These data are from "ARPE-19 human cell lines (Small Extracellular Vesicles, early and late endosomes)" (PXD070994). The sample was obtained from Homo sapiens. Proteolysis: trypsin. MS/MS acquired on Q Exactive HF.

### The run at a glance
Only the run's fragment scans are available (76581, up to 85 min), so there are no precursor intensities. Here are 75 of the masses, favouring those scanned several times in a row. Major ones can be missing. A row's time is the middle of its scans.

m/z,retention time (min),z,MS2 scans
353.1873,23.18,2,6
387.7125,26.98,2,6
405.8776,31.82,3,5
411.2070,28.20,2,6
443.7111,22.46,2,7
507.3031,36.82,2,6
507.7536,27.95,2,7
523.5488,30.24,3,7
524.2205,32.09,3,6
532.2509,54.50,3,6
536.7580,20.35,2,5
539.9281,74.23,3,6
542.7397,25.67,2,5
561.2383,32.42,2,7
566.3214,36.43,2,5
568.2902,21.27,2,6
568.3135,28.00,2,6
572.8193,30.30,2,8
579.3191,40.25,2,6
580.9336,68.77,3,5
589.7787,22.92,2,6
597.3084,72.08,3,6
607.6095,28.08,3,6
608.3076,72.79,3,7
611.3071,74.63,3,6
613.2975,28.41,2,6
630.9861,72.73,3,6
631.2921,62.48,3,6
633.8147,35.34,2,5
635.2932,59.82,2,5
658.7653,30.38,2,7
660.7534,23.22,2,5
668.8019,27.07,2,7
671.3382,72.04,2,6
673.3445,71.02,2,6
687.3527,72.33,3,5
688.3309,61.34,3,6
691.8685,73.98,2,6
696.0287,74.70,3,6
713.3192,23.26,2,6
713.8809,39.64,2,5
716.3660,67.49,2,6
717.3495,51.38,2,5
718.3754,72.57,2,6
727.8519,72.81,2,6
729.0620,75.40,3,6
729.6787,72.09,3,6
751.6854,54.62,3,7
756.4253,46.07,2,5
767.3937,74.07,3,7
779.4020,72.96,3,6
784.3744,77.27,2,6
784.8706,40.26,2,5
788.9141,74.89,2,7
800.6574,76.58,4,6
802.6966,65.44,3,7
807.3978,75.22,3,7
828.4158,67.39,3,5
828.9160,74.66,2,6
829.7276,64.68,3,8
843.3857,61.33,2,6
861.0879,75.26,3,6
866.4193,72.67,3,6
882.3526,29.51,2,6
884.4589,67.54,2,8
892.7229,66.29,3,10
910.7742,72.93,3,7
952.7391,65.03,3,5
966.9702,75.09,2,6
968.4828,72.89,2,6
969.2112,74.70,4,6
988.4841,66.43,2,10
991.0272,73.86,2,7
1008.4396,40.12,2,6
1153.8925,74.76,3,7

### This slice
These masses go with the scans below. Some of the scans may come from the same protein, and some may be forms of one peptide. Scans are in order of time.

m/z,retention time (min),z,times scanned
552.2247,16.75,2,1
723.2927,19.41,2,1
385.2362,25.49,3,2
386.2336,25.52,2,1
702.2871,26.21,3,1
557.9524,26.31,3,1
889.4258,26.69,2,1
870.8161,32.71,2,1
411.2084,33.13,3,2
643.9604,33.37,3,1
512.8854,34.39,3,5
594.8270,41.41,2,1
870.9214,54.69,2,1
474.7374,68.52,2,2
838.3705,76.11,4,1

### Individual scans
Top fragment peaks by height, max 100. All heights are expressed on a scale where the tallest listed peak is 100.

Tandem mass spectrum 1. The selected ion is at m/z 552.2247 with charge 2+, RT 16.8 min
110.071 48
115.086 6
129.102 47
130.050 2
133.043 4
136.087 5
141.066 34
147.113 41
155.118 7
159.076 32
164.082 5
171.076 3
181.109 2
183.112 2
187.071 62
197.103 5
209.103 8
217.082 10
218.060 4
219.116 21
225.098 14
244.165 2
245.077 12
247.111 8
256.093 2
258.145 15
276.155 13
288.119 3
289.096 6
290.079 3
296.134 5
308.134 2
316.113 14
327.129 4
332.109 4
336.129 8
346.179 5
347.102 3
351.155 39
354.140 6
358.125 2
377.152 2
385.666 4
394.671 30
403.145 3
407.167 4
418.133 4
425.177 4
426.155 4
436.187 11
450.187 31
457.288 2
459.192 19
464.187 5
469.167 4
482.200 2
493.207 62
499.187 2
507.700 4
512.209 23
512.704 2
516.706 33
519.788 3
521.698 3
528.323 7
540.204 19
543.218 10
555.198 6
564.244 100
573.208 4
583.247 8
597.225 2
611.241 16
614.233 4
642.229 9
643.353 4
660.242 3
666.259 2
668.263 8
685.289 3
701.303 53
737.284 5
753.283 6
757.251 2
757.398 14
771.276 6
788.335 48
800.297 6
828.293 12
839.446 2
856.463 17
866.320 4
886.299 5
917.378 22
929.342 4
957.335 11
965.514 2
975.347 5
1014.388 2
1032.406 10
Annotated peaks: 147.113 y1 | 276.155 y2 | 436.187 y3 | 493.207 y4 | 564.244 y5 | 701.303 y6 | 351.155 y6^2 | 788.335 y7 | 394.671 y7^2 | 917.378 y8 | 459.192 y8^2 | 1032.406 y9 | 516.706 y9^2 | 187.071 b2 | 316.113 b3 | 403.145 b4 | 540.204 b5 | 611.241 b6 | 668.263 b7 | 828.293 b8 | 957.335 b9 | 129.102 y1-18 | 258.145 y2-18 | 385.666 y7-18^2 | 450.187 y8-18^2 | 1014.388 y9-18 | 507.700 y9-18^2 | 159.076 a2 | 288.119 a3 | 512.209 a5 | 583.247 a6 | 800.297 a8 | 929.342 a9 | 543.218 p-18^2 | 181.109 internal-HA-28 | 197.103 internal-SH-28 | 209.103 internal-HA | 217.082 internal-ES | 218.060 internal-GC[+57.0215] | 225.098 internal-SH | 245.077 internal-DE | 289.096 internal-AGC[+57.0215] | 290.079 internal-C[+57.0215]E | 296.134 internal-SHA | 332.109 internal-DES | 336.129 internal-ESH-18 | 347.102 internal-GC[+57.0215]E | 354.140 internal-ESH | 425.177 internal-ESHA | 426.155 internal-HAGC[+57.0215] | 469.167 internal-DESH | 110.071 immonium H | 133.043 immonium C(cam)
Leading candidate: ADESHAGC[+57.0215]EK
Confidence: 0.99
Protein: Albumin (ALB, P02769, Bos taurus), a common contaminant

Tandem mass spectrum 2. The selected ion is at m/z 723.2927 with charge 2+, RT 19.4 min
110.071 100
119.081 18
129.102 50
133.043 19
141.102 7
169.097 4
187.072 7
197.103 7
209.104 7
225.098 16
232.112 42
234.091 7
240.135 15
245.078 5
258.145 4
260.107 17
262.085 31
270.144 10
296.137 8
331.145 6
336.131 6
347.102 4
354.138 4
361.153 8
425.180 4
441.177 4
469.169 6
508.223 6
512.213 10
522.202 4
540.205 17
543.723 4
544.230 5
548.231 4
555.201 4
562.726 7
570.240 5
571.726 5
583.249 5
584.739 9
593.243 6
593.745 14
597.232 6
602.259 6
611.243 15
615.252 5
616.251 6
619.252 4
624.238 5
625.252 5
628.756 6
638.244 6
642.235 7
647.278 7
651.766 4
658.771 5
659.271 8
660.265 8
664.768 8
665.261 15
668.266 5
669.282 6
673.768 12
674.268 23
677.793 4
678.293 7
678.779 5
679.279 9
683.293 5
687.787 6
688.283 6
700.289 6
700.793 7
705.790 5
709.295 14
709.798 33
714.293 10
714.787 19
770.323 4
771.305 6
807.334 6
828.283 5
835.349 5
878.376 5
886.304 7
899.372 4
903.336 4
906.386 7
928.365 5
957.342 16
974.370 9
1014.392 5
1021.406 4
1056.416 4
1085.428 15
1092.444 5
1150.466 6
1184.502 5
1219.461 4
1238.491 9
Annotated peaks: 258.145 y2 | 683.293 y6 | 770.323 y7 | 899.372 y8 | 1014.392 y9 | 1085.428 y10 | 1184.502 y11 | 262.085 b2 | 361.153 b3 | 129.102 y1-18 | 240.135 y2-18 | 441.177 y8-18^2 | 234.091 a2 | 714.293 p-18^2 | 714.787 p-17^2 | 296.137 internal-SHA | 331.145 internal-C[+57.0215]VA | 336.131 internal-ESH-18 | 354.138 internal-ESH | 425.180 internal-ESHA | 469.169 internal-DESH | 110.071 immonium H | 133.043 immonium C(cam)
Leading candidate: TC[+57.0215]VADESHAGC[+57.0215]E[-18.0106]K
Confidence: 0.45
Protein: Albumin (ALB, P02769, Bos taurus), a common contaminant, if the peptide is right

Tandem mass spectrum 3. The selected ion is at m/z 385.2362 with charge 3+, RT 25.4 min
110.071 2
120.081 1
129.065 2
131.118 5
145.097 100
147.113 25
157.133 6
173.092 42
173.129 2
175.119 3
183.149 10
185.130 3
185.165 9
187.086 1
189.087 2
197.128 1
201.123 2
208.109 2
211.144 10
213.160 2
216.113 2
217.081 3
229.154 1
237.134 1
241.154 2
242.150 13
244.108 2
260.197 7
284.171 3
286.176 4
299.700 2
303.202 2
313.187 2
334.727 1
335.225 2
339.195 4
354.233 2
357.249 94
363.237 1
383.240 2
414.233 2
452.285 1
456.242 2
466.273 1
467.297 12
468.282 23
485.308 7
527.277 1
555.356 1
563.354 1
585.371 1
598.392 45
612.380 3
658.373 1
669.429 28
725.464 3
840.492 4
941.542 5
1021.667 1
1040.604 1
Annotated peaks: 147.113 y1 | 284.171 y2 | 383.240 y3 | 612.380 y5 | 725.464 y6 | 363.237 y6^2 | 840.492 y7 | 941.542 y8 | 1040.604 y9 | 213.160 b2 | 354.233 y6-18^2 | 185.165 a2 | 110.071 immonium H
Leading candidate: LVTDLTKVHK
Confidence: 0.90
Protein: Albumin (ALB, P02769, Bos taurus), a common contaminant
Apparently also in the isolation window: TALQPLK (2+), giving 173.092 b2 | 260.197 y2 | 286.176 b3 | 357.249 y3 | 414.233 b4 | 485.308 y4 | 598.392 y5 | 669.429 y6

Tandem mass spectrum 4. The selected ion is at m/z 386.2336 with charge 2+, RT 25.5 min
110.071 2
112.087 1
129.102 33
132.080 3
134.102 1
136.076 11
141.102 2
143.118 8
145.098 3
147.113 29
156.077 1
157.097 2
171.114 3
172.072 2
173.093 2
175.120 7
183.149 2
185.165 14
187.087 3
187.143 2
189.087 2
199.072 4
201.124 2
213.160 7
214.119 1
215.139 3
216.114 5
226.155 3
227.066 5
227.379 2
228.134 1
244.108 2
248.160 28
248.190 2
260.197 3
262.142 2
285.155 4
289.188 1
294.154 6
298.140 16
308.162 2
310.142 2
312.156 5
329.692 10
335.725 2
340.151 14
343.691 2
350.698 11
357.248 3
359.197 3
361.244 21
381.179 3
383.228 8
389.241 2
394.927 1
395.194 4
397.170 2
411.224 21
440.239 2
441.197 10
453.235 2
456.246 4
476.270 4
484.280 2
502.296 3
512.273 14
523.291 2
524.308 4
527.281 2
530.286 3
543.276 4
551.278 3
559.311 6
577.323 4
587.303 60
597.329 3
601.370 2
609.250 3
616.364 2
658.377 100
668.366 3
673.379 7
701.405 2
Compared with scan 3, this peptide measures about 382.23 Da lighter. Recurring here: that scan's b2 and y1. Moved by the same mass: that scan's y8 to 559.311 (y5 here), y9 to 658.377 (y6 here).
Annotated peaks: 147.113 y1 | 248.160 y2 | 361.244 y3 | 476.270 y4 | 559.311 y5 | 658.377 y6 | 329.692 y6^2 | 213.160 b2 | 411.224 b4 | 524.308 b5 | 129.102 y1-18 | 185.165 a2 | 383.228 a4 | 187.143 internal-LT-28 | 199.072 internal-T[-18.0106]D | 215.139 internal-LT | 298.140 internal-VT[-18.0106]D | 312.156 internal-T[-18.0106]DL
Leading candidate: LVT[-18.0106]DLTK
Confidence: 0.75
Also possible: LVTD[-18.0106]LTK, probability 0.10
Protein: Albumin (ALB, P02769, Bos taurus), a common contaminant

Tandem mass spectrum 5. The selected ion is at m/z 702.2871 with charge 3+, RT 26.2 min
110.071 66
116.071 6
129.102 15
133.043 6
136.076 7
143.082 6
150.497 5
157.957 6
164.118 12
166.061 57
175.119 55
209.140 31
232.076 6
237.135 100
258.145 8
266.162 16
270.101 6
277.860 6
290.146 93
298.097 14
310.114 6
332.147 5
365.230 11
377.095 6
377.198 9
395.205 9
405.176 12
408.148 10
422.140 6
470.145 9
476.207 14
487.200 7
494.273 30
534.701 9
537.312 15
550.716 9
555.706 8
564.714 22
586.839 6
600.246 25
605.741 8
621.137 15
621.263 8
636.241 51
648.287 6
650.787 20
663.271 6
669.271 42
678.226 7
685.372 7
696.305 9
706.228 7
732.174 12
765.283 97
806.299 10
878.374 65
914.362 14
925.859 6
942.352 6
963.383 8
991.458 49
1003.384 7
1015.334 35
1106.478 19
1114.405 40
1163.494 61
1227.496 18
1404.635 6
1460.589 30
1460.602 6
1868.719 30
Annotated peaks: 175.119 y1 | 290.146 y2 | 405.176 y3 | 476.207 y4 | 636.241 y5 | 765.283 y6 | 878.374 y7 | 991.458 y8 | 1106.478 y9 | 1163.494 y10 | 650.787 y11^2 | 1460.589 y12 | 806.299 y13^2 | 1868.719 y15 | 1003.384 y16^2 | 237.135 b2 | 365.230 b3 | 494.273 b4 | 942.352 b7 | 1114.405 b9 | 1227.496 b10 | 310.114 y5-17^2 | 925.859 y15-18^2 | 605.741 b10-17^2 | 209.140 a2 | 914.362 a7 | 232.076 internal-C[+57.0215]A | 258.145 internal-KE | 266.162 internal-HK | 270.101 internal-C[+57.0215]H-28 | 298.097 internal-C[+57.0215]H | 395.205 internal-HKE | 470.145 internal-C[+57.0215]HGD | 110.071 immonium H | 133.043 immonium C(cam)
Leading candidate: VHKEC[+47.9847]C[+57.0215]HGDLLEC[+57.0215]ADDR
Confidence: 0.90
Protein: Albumin (ALB, P02769, Bos taurus), a common contaminant

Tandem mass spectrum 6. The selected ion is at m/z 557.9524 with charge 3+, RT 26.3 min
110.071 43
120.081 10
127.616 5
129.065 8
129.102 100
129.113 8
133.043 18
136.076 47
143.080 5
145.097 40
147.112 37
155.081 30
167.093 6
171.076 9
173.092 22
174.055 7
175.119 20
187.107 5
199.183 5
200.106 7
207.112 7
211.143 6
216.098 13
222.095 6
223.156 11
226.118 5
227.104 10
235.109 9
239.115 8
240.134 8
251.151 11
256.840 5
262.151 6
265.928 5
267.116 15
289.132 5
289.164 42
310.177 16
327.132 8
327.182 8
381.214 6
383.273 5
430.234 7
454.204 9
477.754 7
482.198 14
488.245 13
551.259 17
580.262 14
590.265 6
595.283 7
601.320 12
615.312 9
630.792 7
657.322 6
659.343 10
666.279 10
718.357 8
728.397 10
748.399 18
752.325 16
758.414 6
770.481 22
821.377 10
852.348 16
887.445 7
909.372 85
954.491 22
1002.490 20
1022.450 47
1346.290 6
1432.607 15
Annotated peaks: 147.112 y1 | 310.177 y2 | 381.214 y3 | 615.312 y5 | 728.397 y6 | 954.491 y8 | 477.754 y8^2 | 657.322 y11^2 | 430.234 b4 | 590.265 b5 | 718.357 b6 | 129.102 y1-18 | 240.134 b2-18 | 133.043 immonium C(cam) | 136.076 immonium Y
Leading candidate: KQ[+0.9840]TAC[+57.0215]KPEIAYAYK
Confidence: 0.95
Protein: Complement C5 (C5, P01031)

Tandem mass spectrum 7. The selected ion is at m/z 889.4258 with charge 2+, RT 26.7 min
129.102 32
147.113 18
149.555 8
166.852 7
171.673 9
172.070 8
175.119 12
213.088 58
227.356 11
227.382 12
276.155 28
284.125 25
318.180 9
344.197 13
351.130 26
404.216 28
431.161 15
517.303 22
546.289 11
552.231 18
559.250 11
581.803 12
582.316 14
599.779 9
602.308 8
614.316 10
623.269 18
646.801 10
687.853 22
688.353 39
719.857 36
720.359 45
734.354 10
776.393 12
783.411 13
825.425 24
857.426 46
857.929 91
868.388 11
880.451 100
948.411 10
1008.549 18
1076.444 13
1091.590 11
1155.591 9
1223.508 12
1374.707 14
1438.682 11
Annotated peaks: 147.113 y1 | 276.155 y2 | 404.216 y3 | 517.303 y4 | 783.411 y6 | 880.451 y7 | 1008.549 y8 | 1155.591 y9 | 1438.682 y12 | 719.857 y12^2 | 776.393 y13^2 | 552.231 b5 | 623.269 b6 | 129.102 y1-18 | 1091.590 y9-64 | 1374.707 y12-64 | 687.853 y12-64^2 | 857.426 p-64^2 | 284.125 internal-PDA | 431.161 internal-PDAM[+15.9949] | 720.359 y12^2 isotope | 857.929 p-64^2 isotope
Leading candidate: [-17.0265]-QDLPDAM[+15.9949]KPHEIQEK
Confidence: 0.99
Protein: ADP-ribosylation factor 6 (ARF6, P62330)

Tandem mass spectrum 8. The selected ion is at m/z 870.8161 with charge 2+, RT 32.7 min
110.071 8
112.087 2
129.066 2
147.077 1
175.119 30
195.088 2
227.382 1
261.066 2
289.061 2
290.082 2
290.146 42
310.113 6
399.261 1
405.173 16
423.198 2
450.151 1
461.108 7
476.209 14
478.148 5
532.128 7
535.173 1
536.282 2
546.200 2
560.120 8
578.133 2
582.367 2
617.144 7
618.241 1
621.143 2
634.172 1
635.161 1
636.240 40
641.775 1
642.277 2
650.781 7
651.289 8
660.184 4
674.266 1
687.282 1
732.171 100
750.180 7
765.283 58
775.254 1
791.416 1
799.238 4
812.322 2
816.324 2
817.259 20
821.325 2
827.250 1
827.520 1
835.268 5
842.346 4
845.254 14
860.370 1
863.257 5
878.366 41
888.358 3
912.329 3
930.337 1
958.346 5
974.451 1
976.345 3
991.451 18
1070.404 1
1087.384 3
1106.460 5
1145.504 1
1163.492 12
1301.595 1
Relative to scan 5, this peptide measures about 364.22 Da lighter. The peaks in common include that scan's y3, y4, y5, y6, y7, y8, y10 and y11^2. Moved by the same mass: scan 5's b7 to 578.133 (b4 here), b9 to 750.180 (b6 here), b10 to 863.257 (b7 here).
Annotated peaks: 175.119 y1 | 290.146 y2 | 405.173 y3 | 476.209 y4 | 636.240 y5 | 765.283 y6 | 878.366 y7 | 991.451 y8 | 1163.492 y10 | 650.781 y11^2 | 290.082 b2 | 578.133 b4 | 750.180 b6 | 863.257 b7 | 976.345 b8 | 641.775 y11-18^2 | 560.120 b4-18 | 617.144 b5-18 | 732.171 b6-18 | 845.254 b7-18 | 958.346 b8-18 | 1087.384 b9-18 | 835.268 a7 | 195.088 internal-HG | 261.066 internal-C[+47.9847]H-28 | 289.061 internal-C[+47.9847]H | 310.113 internal-HGD | 423.198 internal-HGDL | 461.108 internal-C[+47.9847]HGD | 110.071 immonium H | 112.087 immonium R-17 | 651.289 y11^2 isotope
Leading candidate: EC[+57.0215]C[+47.9847]HGDLLEC[+57.0215]ADDR
Confidence: 0.90
Protein: Albumin (ALB, P02769, Bos taurus), a common contaminant

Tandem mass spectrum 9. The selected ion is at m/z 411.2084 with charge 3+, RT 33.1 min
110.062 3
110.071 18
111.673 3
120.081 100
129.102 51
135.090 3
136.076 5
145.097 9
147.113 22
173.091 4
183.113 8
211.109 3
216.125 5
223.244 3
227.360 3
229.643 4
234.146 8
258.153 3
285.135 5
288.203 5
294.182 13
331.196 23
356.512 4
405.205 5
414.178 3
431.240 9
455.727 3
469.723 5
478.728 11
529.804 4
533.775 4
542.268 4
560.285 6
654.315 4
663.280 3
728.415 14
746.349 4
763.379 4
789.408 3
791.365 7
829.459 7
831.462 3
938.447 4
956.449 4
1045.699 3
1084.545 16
Annotated peaks: 147.113 y1 | 294.182 y2 | 431.240 y3 | 216.125 y3^2 | 560.285 y4 | 746.349 y6 | 956.449 y8 | 478.728 y8^2 | 1084.545 y9 | 938.447 b8 | 469.723 b8^2 | 129.102 y1-18 | 542.268 y4-18 | 533.775 y9-18^2 | 405.205 p-18^3 | 183.113 internal-D[-18.0106]L-28 | 211.109 internal-D[-18.0106]L | 285.135 internal-HF | 414.178 internal-EHF | 110.071 immonium H | 120.081 immonium F
Leading candidate: FKD[-18.0106]LGEEHFK
Confidence: 0.85
Protein: Albumin (ALB, P02769, Bos taurus), a common contaminant

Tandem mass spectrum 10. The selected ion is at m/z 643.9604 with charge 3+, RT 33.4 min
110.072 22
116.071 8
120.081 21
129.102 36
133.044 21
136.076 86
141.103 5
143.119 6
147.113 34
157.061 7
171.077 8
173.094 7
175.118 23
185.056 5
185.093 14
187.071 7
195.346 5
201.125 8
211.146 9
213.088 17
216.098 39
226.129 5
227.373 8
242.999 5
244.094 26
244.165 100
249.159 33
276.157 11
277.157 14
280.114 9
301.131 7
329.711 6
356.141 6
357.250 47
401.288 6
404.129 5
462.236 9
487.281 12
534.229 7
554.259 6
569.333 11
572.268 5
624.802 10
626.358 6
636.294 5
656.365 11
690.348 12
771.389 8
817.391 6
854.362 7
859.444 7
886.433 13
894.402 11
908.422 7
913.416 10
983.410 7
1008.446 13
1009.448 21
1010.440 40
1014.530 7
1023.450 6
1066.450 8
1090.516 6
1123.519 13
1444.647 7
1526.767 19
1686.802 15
Annotated peaks: 147.113 y1 | 244.165 y2 | 357.250 y3 | 569.333 y5 | 656.365 y6 | 771.389 y7 | 886.433 y8 | 1014.530 y9 | 690.348 y12^2 | 1526.767 y13 | 1686.802 y14 | 908.422 y15^2 | 244.094 b2 | 404.129 b3 | 129.102 y1-18 | 624.802 y11-18^2 | 216.098 a2 | 185.093 internal-SP | 211.146 internal-LP | 213.088 internal-PD | 110.072 immonium H | 120.081 immonium F | 133.044 immonium C(cam)
Leading candidate: NEC[+57.0215]FLS[+27.9949]HKDDSPDLPK
Confidence: 0.80
Protein: Albumin (ALB, P02769, Bos taurus), a common contaminant, if the peptide is right

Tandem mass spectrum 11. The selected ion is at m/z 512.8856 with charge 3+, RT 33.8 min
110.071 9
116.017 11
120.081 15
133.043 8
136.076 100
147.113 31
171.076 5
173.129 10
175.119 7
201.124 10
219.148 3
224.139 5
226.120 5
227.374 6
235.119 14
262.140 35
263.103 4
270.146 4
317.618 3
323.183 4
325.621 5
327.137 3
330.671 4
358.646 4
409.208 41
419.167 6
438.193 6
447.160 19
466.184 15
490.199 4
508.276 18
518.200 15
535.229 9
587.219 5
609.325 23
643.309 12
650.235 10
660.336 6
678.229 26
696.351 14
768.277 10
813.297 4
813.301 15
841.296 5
Annotated peaks: 147.113 y1 | 262.140 y2 | 409.208 y3 | 508.276 y4 | 609.325 y5 | 696.351 y6 | 447.160 b4 | 518.200 b5 | 678.229 b6 | 841.296 b7 | 419.167 a4 | 650.235 a6 | 813.297 a7 | 173.129 internal-TV-28 | 201.124 internal-TV | 235.119 internal-PH | 263.103 internal-FD | 466.184 internal-PHAC[+57.0215] | 110.071 immonium H | 120.081 immonium F | 133.043 immonium C(cam) | 136.076 immonium Y
Leading candidate: D[-18.0106]DPHAC[+57.0215]YSTVFDK
Confidence: 0.45
Also possible: DD[-18.0106]PHAC[+57.0215]YSTVFDK, probability 0.45
Protein: Albumin (ALB, P02769, Bos taurus), a common contaminant

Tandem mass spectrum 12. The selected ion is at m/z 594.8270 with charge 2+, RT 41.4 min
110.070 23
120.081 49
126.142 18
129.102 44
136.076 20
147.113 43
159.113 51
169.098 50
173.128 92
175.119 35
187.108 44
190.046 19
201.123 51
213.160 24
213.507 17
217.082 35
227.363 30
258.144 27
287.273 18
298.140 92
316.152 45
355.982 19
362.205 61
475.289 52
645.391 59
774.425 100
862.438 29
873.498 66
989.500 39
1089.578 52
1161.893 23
Annotated peaks: 147.113 y1 | 362.205 y3 | 475.289 y4 | 645.391 y6 | 774.425 y7 | 873.498 y8 | 1089.578 y10 | 187.108 b2 | 316.152 b3 | 129.102 y1-18 | 258.144 y2-17 | 169.098 b2-18 | 298.140 b3-18 | 159.113 a2 | 173.128 internal-LS-28 | 201.123 internal-LS | 213.160 internal-VL | 217.082 internal-SE
Leading candidate: VSEVEAVLSQK
Confidence: 0.99
Protein: Citron Rho-interacting kinase (CIT, O14578)

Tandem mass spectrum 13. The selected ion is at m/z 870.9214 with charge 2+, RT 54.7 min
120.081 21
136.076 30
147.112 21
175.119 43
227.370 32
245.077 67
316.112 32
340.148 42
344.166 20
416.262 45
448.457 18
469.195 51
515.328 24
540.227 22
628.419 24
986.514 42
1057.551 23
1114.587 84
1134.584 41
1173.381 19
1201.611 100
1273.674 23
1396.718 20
Annotated peaks: 175.119 y1 | 416.262 y3 | 515.328 y4 | 628.419 y5 | 986.514 y8 | 1057.551 y9 | 1114.587 y10 | 1201.611 y11 | 340.148 b3 | 469.195 b4 | 540.227 b5 | 245.077 internal-DE | 316.112 internal-DEA
Leading candidate: [-17.0265]-QLDEASGANDEIVQLR
Confidence: 0.99
Protein: Citron Rho-interacting kinase (CIT, O14578)

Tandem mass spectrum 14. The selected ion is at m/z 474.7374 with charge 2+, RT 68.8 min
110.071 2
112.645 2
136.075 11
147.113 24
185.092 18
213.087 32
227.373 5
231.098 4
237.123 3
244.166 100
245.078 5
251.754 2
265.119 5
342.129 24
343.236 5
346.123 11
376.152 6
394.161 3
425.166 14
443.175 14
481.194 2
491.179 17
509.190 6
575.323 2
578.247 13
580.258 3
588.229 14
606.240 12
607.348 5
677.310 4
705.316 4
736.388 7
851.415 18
Annotated peaks: 147.113 y1 | 244.166 y2 | 343.236 y3 | 607.348 y5 | 736.388 y6 | 851.415 y7 | 213.087 b2 | 342.129 b3 | 443.175 b4 | 606.240 b5 | 705.316 b6 | 425.166 b4-18 | 588.229 b5-18 | 185.092 a2 | 578.247 a5 | 677.310 a6 | 231.098 internal-ET | 237.123 internal-TY-28 | 245.078 internal-DE | 265.119 internal-TY | 346.123 internal-DET | 376.152 internal-ETY-18 | 394.161 internal-ETY | 509.190 internal-DETY | 136.075 immonium Y
Leading candidate: PDETYVPK
Confidence: 0.99
Protein: Albumin (ALB, P02769, Bos taurus), a common contaminant

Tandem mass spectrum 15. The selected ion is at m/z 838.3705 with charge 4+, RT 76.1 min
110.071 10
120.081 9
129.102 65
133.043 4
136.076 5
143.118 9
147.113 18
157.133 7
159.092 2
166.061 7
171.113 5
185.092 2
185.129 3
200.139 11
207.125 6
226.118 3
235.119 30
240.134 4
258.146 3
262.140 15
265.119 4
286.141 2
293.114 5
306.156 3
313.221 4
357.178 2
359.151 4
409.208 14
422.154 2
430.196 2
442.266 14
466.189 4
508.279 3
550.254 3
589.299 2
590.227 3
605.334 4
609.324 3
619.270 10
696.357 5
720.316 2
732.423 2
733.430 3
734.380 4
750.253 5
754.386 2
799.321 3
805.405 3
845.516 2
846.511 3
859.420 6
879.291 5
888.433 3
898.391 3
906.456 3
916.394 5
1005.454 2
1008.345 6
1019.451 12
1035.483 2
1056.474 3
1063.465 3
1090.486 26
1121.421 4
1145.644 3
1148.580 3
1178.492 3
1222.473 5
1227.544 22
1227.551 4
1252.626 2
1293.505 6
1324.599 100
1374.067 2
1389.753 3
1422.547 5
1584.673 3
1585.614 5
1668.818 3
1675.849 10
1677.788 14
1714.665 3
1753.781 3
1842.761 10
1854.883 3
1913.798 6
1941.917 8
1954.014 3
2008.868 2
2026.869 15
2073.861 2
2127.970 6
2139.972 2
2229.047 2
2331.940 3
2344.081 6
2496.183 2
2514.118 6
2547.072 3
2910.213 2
Annotated peaks: 147.113 y1 | 262.140 y2 | 409.208 y3 | 508.279 y4 | 609.324 y5 | 696.357 y6 | 859.420 y7 | 1019.451 y8 | 1090.486 y9 | 1227.544 y10 | 1324.599 y11 | 720.316 y12^2 | 1753.781 y15 | 2073.861 y17 | 2331.940 y19 | 185.129 b2 | 313.221 b3 | 442.266 b4 | 605.334 b5 | 805.405 b7 | 906.456 b8 | 1148.580 b10 | 2026.869 b17 | 129.102 y1-18 | 2008.868 b17-18 | 157.133 a2 | 200.139 internal-AK | 207.125 internal-PH-28 | 235.119 internal-PH | 240.134 internal-KE-18 | 258.146 internal-KE | 265.119 internal-EY-28 | 293.114 internal-EY | 306.156 internal-PHA | 422.154 internal-EYE | 430.196 internal-AKDD | 466.189 internal-PHAC[+57.0215] | 550.254 internal-KEYE | 110.071 immonium H | 120.081 immonium F | 133.043 immonium C(cam) | 136.076 immonium Y
Leading candidate: LAKEYEATLEEC[+57.0215]C[+57.0215]AKDDPHAC[+57.0215]YSTVFDK
Confidence: 0.99
Protein: Albumin (ALB, P02769, Bos taurus), a common contaminant

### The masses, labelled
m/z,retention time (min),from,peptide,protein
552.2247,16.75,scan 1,ADESHAGC[+57.0215]EK,"ALB of Bos taurus, a contaminant"
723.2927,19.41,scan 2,TC[+57.0215]VADESHAGC[+57.0215]E[-18.0106]K (only a guess),"ALB of Bos taurus, a contaminant, if the peptide is right"
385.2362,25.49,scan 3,LVTDLTKVHK,"ALB of Bos taurus, a contaminant"
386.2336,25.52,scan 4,LVT[-18.0106]DLTK (site uncertain),"ALB of Bos taurus, a contaminant"
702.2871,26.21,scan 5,VHKEC[+47.9847]C[+57.0215]HGDLLEC[+57.0215]ADDR,"ALB of Bos taurus, a contaminant"
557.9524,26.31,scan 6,KQ[+0.9840]TAC[+57.0215]KPEIAYAYK,C5
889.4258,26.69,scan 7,[-17.0265]-QDLPDAM[+15.9949]KPHEIQEK,ARF6
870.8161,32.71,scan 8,EC[+57.0215]C[+47.9847]HGDLLEC[+57.0215]ADDR,"ALB of Bos taurus, a contaminant"
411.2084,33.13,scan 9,FKD[-18.0106]LGEEHFK,"ALB of Bos taurus, a contaminant"
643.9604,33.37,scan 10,NEC[+57.0215]FLS[+27.9949]HKDDSPDLPK (uncertain),"ALB of Bos taurus, a contaminant, if the peptide is right"
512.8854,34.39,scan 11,D[-18.0106]DPHAC[+57.0215]YSTVFDK (site uncertain),"ALB of Bos taurus, a contaminant"
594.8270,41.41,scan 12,VSEVEAVLSQK,CIT
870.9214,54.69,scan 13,[-17.0265]-QLDEASGANDEIVQLR,CIT
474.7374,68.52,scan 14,PDETYVPK,"ALB of Bos taurus, a contaminant"
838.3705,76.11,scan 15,LAKEYEATLEEC[+57.0215]C[+57.0215]AKDDPHAC[+57.0215]YSTVFDK,"ALB of Bos taurus, a contaminant"

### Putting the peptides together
- Scans 1, 3, 4, 5, 8, 9, 11, 14 and 15: 9 peptides of Albumin (ALB, P02769, Bos taurus), a common contaminant. These scans cover residues 35-44, 79-88, 257-280, 372-399 and 516-523 of its 607 residues. Scans 2 and 10 may belong here too.
- Scans 12 and 13: 2 peptides of Citron Rho-interacting kinase (CIT, O14578). These scans cover residues 479-489 and 973-988 of its 2027 residues.